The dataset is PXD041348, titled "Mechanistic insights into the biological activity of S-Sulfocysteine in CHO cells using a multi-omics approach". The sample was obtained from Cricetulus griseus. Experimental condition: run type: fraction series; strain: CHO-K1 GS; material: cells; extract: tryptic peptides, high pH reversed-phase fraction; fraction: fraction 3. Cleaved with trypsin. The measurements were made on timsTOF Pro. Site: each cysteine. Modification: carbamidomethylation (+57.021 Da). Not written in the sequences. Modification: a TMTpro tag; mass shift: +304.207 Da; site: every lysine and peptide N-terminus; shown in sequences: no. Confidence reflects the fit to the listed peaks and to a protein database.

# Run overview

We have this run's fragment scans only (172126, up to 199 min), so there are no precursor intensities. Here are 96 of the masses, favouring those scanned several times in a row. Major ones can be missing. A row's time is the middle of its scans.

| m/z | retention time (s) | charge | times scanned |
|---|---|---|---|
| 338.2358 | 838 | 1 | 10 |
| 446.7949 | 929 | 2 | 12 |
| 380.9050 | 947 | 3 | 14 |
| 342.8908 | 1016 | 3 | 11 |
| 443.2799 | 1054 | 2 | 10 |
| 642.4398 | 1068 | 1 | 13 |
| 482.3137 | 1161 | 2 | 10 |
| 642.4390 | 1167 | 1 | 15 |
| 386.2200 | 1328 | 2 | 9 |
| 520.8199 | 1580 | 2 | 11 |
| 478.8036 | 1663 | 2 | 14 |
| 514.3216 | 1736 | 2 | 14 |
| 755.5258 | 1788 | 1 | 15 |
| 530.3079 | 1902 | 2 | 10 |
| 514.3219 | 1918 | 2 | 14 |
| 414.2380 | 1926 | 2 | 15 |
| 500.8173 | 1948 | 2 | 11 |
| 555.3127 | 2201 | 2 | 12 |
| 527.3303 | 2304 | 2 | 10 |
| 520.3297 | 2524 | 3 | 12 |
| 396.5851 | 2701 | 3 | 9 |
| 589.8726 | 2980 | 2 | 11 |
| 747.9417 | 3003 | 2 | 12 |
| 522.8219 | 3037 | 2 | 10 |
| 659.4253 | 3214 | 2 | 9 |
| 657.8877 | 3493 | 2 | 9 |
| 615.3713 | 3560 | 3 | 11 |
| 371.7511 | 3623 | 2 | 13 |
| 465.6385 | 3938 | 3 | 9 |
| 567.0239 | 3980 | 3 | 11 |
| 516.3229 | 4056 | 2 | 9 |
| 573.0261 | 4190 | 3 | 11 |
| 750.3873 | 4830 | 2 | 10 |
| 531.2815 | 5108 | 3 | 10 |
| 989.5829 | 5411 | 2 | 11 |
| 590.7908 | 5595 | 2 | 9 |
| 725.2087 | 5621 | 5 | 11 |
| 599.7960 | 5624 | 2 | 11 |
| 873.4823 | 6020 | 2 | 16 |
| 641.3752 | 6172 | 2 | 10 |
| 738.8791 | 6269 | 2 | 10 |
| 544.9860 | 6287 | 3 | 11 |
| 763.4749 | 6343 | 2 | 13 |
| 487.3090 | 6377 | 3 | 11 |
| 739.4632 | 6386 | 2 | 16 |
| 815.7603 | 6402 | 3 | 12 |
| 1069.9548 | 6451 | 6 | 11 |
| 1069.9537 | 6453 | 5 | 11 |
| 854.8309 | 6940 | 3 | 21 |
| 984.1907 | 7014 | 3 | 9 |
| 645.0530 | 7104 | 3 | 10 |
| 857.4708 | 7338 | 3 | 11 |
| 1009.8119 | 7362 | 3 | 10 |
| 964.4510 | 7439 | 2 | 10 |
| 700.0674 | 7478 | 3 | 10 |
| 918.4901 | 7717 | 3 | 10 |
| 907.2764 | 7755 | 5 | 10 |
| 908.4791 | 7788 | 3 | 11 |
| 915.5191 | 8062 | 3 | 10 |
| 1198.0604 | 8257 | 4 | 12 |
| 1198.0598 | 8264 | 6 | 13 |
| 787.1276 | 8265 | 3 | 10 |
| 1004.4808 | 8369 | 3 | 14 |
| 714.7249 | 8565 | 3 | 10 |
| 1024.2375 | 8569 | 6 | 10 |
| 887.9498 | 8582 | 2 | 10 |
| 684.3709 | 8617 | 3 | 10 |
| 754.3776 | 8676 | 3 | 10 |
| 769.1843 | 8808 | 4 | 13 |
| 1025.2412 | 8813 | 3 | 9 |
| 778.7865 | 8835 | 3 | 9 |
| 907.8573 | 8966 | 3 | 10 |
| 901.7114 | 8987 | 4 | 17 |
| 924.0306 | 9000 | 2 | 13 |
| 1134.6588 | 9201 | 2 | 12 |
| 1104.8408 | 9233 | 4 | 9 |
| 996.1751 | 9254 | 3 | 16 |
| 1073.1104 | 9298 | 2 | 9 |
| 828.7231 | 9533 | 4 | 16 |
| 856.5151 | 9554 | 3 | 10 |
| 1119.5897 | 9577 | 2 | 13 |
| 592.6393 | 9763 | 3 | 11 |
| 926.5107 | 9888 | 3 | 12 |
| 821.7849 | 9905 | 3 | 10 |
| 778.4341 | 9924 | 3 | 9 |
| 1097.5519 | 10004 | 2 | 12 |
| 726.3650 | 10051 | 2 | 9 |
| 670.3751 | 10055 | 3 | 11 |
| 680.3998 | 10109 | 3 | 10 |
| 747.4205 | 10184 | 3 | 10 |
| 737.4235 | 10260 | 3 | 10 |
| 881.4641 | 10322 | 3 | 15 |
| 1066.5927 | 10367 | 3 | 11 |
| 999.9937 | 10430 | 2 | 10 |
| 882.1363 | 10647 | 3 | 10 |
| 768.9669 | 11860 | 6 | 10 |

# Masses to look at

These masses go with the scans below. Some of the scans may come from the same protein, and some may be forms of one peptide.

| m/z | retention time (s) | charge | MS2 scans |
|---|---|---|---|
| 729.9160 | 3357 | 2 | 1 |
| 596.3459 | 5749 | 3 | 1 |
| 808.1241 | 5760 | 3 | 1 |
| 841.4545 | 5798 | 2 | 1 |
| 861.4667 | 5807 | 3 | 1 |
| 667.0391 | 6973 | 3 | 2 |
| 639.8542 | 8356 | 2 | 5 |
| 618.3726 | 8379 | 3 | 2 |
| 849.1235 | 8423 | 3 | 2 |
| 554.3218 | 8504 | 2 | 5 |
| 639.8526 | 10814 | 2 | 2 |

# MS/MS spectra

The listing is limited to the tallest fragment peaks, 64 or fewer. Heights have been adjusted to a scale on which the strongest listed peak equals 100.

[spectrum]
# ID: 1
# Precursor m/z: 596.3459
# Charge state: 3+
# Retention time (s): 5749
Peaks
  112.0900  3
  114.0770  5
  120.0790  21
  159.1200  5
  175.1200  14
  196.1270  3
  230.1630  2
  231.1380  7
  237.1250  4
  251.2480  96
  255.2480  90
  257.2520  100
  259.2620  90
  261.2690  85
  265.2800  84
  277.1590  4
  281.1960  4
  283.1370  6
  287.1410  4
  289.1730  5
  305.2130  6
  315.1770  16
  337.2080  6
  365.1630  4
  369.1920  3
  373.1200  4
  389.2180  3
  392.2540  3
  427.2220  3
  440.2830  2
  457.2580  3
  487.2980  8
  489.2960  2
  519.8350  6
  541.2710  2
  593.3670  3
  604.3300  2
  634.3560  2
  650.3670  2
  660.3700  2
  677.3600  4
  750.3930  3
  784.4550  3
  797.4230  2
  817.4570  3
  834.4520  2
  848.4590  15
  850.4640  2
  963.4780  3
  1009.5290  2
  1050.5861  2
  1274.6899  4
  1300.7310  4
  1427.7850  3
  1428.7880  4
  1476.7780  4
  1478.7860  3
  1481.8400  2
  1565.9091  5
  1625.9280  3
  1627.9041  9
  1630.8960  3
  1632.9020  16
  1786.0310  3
Marked peaks: y_1 (175.1200) | y_4 (487.2980) | y_7 (848.4590) | y_8 (963.4780) | b_1 (392.2540) | b_4(2+) (519.8350) | b_5(2+) (593.3670) | b_6 (1300.7310) | b_7 (1428.7880) | imm. F (120.0790) | whole tag (305.2130)
Putative IDs: {"SKDVFDQLAR": "90%"}

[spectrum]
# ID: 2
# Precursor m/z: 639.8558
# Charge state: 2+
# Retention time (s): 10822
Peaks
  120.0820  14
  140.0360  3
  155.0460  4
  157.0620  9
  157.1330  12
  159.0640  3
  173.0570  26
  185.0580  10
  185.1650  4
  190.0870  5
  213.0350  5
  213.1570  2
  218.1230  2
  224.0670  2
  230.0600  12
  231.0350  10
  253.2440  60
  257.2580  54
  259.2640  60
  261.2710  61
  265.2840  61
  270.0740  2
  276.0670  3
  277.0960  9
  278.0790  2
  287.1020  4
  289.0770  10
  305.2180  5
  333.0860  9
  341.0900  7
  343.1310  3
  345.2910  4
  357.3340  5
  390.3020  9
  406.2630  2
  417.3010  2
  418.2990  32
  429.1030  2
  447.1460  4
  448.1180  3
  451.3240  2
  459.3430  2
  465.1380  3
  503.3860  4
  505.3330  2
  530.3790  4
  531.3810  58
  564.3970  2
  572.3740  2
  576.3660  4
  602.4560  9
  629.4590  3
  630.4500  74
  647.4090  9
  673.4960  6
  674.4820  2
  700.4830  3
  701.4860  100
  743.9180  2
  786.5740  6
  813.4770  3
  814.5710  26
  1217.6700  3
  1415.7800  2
Marked peaks: y_4 (465.1380) | b_1 (418.2990) | b_2 (531.3810) | b_3 (630.4500) | b_4 (701.4860) | b_5 (814.5710) | y_2-17 (173.0570) | a_1 (390.3020) | a_2 (503.3860) | a_3 (602.4560) | a_4 (673.4960) | a_5 (786.5740) | int. CDG (333.0860)
Putative IDs: {"ILVALCDGN": "99%"}

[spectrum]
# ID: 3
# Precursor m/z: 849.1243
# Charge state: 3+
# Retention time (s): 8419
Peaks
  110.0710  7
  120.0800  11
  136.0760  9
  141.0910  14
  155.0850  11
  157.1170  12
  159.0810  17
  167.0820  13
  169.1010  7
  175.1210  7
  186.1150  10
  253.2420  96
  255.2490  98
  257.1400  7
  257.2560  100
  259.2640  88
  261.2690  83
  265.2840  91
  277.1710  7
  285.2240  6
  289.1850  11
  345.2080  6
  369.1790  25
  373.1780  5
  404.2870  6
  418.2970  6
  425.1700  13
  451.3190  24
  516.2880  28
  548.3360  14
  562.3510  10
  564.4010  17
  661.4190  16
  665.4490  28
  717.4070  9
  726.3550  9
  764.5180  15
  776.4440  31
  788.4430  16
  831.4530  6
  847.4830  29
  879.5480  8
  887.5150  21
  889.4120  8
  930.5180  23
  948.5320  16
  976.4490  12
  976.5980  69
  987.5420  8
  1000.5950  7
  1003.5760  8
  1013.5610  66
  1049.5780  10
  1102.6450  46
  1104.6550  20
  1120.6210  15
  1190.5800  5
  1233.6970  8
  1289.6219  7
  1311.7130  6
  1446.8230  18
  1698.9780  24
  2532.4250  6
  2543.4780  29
Marked peaks: y_1 (175.1210) | y_7 (726.3550) | y_8 (889.4120) | y_9 (976.4490) | y_11 (1190.5800) | b_1 (418.2970) | b_4 (717.4070) | b_5 (788.4430) | b_6 (887.5150) | b_7 (1000.5950) | imm. Y (136.0760)
Putative IDs: {"LPSDAVLQQVTLSYGGPENPR": "90%"}

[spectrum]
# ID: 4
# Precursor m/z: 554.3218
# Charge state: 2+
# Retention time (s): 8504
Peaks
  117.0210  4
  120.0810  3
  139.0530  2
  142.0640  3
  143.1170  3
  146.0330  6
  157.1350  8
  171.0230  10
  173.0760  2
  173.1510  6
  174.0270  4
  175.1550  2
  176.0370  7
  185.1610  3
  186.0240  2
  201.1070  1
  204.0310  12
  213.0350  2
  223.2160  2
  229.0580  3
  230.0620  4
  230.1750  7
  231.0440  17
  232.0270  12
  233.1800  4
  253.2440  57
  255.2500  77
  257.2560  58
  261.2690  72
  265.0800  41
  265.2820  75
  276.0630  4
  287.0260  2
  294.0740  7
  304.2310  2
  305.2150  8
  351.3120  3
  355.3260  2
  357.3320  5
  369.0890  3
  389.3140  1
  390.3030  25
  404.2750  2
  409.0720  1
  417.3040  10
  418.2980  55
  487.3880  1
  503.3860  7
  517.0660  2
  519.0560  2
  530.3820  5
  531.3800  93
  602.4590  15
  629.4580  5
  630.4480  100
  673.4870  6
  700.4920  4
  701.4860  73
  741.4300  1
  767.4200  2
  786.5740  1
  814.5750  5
Against scan 2, this peptide measures about 171.07 Da lighter. The peaks in common include that scan's b_1, b_2, b_3, b_4 and b_5. Moved by the same mass: scan 2's y_4 to 294.0740 (y_2 here).
Marked peaks: y_2 (294.0740) | b_1 (418.2980) | b_2 (531.3800) | b_3 (630.4480) | b_4 (701.4860) | b_5 (814.5750) | y_2-18 (276.0630) | a_1 (390.3030) | a_2 (503.3860) | a_3 (602.4590) | a_4 (673.4870) | a_5 (786.5740) | whole tag (305.2150)
Putative IDs: {"ILVALCD": "90%"}

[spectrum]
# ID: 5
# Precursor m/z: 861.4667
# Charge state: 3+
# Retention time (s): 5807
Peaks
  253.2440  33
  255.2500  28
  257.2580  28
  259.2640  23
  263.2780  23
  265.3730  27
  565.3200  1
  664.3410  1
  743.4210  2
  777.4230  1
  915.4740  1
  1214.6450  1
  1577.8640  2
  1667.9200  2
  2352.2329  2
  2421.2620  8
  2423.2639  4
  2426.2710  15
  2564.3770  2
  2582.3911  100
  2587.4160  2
Marked peaks: y_3 (743.4210) | y_5 (915.4740) | y_8 (1577.8640) | b_3 (664.3410) | b_4 (777.4230) | b_9 (1667.9200) | p (2582.3911)
Putative IDs: {"CQAILDETKGDYEK": "90%"}

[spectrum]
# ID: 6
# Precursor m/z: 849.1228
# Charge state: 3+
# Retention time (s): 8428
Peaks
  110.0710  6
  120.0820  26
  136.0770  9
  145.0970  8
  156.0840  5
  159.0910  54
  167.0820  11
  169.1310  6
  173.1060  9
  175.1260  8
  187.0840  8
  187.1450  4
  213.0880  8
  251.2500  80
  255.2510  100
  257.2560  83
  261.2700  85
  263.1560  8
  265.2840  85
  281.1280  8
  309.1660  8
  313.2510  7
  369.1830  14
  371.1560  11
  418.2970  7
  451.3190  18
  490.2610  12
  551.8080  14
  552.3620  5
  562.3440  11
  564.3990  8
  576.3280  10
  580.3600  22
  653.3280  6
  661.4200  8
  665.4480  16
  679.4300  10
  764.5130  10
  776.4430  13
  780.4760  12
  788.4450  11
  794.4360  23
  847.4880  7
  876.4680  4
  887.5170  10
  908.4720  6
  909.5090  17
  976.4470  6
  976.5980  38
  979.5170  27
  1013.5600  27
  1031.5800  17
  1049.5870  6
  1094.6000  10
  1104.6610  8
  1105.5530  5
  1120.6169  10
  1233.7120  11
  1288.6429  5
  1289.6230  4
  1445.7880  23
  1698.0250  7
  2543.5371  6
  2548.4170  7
The same precursor as scan 3 and at about the same time. Shared peaks include scan 3's b_1, b_5, b_6 and y_9.
Marked peaks: y_9 (976.4470) | b_1 (418.2970) | b_5 (788.4450) | b_6 (887.5170) | y_3-17 (369.1830) | imm. Y (136.0770)
Putative IDs: {"LPSDAVLQQVTLSYGGPENPR": "90%"}
Looks chimeric with: AEAFANAWSAMGQETVEK (3+), giving y_1 (451.3190) | b_3 (576.3280) | y_2 (580.3600) | y_3 (679.4300) | y_4 (780.4760) | b_5 (794.4360) | b_6 (908.4720) | b_7 (979.5170) | y_7 (1094.6000)

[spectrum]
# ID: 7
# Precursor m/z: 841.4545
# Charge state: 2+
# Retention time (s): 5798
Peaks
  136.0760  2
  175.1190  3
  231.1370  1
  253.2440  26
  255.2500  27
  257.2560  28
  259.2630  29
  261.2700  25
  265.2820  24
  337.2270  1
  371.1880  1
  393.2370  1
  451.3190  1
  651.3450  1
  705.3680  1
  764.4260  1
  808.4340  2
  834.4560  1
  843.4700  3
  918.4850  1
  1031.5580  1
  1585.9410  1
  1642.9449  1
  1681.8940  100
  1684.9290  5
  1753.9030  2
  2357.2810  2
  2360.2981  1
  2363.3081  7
Marked peaks: y_1 (175.1190) | y_6 (705.3680) | y_9 (918.4850) | y_10 (1031.5580) | b_3 (651.3450) | b_4 (764.4260) | p (1681.8940) | imm. Y (136.0760)
Putative IDs: {"CSVLAAANPVYGR": "90%"}

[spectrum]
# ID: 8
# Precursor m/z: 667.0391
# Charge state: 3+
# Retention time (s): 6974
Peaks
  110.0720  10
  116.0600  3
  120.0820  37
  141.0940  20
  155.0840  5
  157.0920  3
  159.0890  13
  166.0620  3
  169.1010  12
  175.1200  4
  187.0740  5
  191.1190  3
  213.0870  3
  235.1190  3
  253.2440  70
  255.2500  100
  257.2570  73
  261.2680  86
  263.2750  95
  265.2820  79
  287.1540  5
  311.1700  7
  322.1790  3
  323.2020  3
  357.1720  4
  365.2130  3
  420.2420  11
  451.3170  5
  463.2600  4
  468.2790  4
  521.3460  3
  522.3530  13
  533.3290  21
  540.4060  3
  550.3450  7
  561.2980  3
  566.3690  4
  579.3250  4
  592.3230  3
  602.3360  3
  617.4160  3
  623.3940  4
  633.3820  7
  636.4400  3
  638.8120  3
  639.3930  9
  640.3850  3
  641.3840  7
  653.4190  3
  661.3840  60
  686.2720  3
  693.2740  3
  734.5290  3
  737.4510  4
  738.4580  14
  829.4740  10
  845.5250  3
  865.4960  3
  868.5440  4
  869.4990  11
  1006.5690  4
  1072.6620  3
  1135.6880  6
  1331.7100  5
Marked peaks: y_1 (451.3170) | y_2 (522.3530) | y_5 (865.4960) | b_1 (420.2420) | b_2 (533.3290) | b_3 (661.3840) | b_5 (829.4740) | imm. F (120.0820)
Putative IDs: {"DLQPAFSADDIAK": "98%"}

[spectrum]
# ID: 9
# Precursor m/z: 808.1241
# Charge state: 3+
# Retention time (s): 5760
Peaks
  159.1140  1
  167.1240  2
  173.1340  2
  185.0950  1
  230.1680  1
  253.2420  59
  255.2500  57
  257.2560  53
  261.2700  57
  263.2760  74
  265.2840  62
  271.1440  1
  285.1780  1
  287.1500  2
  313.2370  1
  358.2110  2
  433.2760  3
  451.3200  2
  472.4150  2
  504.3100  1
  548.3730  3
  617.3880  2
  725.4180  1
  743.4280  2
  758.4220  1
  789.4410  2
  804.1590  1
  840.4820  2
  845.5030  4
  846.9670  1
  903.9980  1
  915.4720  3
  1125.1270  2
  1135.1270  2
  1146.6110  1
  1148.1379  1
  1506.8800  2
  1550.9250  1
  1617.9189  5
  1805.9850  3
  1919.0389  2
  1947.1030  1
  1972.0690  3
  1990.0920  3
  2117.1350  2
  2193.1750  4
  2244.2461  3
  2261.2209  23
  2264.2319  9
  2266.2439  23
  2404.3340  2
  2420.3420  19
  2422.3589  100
Relative to scan 5, this peptide measures about 160.03 Da lighter. The peaks in common include scan 5's y_3 and y_5. Shifted by that mass: scan 5's b_3 to 504.3100 (b_2 here), b_4 to 617.3880 (b_3 here).
Marked peaks: y_1 (451.3200) | y_3 (743.4280) | y_5 (915.4720) | y_8(2+) (789.4410) | y_9(2+) (846.9670) | y_10 (1805.9850) | y_11 (1919.0389) | y_12 (1990.0920) | b_1 (433.2760) | b_2 (504.3100) | b_3 (617.3880) | b_5 (845.5030) | b_10(2+) (840.4820) | b_12 (1972.0690) | y_3-18 (725.4180) | p (2422.3589)
Putative IDs: {"QAILDETKGDYEK": "90%"}

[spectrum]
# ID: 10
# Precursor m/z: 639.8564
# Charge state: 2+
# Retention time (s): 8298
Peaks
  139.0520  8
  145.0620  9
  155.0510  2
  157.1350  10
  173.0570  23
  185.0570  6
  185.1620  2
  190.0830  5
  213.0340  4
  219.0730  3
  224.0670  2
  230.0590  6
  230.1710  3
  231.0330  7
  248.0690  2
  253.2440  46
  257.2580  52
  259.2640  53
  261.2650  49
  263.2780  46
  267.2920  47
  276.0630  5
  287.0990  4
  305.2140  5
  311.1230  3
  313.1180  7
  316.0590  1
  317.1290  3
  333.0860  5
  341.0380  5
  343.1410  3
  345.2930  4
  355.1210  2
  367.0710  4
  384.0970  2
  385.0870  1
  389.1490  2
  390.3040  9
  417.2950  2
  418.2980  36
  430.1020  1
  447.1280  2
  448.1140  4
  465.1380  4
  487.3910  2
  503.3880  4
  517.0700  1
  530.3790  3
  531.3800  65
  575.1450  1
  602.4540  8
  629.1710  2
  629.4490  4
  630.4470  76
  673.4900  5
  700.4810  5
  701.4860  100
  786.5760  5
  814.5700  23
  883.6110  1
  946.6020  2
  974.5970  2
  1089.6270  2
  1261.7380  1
The same precursor as scan 2, but 42 min earlier. Recurring here: scan 2's b_1, b_2, b_3, b_4, b_5 and y_4.
Marked peaks: y_2 (190.0830) | y_4 (465.1380) | b_1 (418.2980) | b_2 (531.3800) | b_3 (630.4470) | b_4 (701.4860) | b_5 (814.5700) | b_6 (974.5970) | b_7 (1089.6270) | y_2-17 (173.0570) | y_3-18 (287.0990) | y_4-18 (447.1280) | y_4-17 (448.1140) | a_1 (390.3040) | a_2 (503.3880) | a_3 (602.4540) | a_4 (673.4900) | a_5 (786.5760) | a_6 (946.6020) | int. CD-28 (248.0690) | int. CD (276.0630) | int. CDG (333.0860) | int. LCD (389.1490) | whole tag (305.2140)
Putative IDs: {"ILVALCDGN": "99%"}

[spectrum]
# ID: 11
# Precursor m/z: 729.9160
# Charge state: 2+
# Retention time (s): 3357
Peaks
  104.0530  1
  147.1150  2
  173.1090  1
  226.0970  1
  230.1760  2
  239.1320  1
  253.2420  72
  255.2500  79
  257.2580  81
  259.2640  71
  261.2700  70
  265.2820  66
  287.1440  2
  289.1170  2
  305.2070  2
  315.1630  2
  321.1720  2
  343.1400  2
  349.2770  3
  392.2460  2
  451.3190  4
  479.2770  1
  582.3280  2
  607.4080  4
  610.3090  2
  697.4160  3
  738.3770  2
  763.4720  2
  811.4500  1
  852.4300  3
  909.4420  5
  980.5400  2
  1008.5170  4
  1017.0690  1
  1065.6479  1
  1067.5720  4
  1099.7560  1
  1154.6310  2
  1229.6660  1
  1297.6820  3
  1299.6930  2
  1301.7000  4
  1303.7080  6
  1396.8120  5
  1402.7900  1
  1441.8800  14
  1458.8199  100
Marked peaks: y_1 (451.3190) | y_3 (607.4080) | y_6 (980.5400) | y_7 (1067.5720) | b_1 (392.2460) | b_2 (479.2770) | b_3 (610.3090) | b_4 (738.3770) | b_5 (852.4300) | b_6 (909.4420) | b_7 (1008.5170) | a_3 (582.3280) | p (1458.8199) | imm. M (104.0530)
Putative IDs: {"SSMQNGVK": "90%"}

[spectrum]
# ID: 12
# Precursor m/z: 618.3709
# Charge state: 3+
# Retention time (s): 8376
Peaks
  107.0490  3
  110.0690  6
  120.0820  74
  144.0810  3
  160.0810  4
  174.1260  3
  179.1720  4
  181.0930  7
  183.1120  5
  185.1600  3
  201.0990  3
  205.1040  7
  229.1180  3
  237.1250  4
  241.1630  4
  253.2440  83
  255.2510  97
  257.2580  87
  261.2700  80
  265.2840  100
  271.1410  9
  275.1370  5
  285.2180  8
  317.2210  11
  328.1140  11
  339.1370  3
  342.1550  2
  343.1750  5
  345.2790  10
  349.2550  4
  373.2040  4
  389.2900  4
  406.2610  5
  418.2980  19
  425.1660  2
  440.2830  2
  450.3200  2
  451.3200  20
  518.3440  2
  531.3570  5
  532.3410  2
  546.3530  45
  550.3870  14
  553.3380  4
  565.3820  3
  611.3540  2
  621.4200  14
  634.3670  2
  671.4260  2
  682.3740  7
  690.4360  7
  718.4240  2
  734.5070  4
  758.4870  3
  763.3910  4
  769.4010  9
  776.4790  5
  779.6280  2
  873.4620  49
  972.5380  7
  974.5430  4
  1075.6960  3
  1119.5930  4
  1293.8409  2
Marked peaks: y_1 (451.3200) | y_2 (550.3870) | y_3 (621.4200) | y_4 (734.5070) | b_1 (418.2980) | b_2 (546.3530) | b_5 (873.4620) | b_6 (972.5380) | b_7 (1119.5930) | int. PDD (328.1140) | imm. F (120.0820)
Putative IDs: {"LQPDDVFIAVK": "99%"}

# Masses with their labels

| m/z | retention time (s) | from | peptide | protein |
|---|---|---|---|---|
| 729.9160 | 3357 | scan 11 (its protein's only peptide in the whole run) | SSMQNGVK | Sister chromatid cohesion protein DCC1 (A0A9J7GJK9) (rests on one peptide) |
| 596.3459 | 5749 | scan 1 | SKDVFDQLAR | Mcm3 |
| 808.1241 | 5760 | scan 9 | QAILDETKGDYEK | Anxa1 |
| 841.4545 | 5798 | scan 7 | CSVLAAANPVYGR | Mcm3 |
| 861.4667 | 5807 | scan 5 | CQAILDETKGDYEK | Anxa1 |
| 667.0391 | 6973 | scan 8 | DLQPAFSADDIAK | Mcm3 |
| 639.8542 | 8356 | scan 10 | ILVALCDGN | Anxa1 |
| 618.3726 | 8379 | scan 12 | LQPDDVFIAVK | Rfng |
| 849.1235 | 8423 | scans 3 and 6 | LPSDAVLQQVTLSYGGPENPR | Rfng |
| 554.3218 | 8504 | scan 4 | ILVALCD | Anxa1 |
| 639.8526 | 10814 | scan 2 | ILVALCDGN | Anxa1 |

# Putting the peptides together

- Scans 1, 7 and 8: 3 peptides of DNA replication licensing factor MCM3 (Mcm3, A0A8C2LRD7). These scans cover residues 271-283, 292-301 and 446-458 of its 807 residues.
- Scans 2, 4, 5, 9 and 10: 4 peptides of Annexin (Anxa1, G3I5L3). These scans cover residues 324-346 of its 346 residues.
- Scans 3, 6 and 12: 2 peptides of Beta-1,3-N-acetylglucosaminyltransferase (Rfng, A0A9J7JW72). These scans cover residues 53-63 and 271-291 of its 334 residues.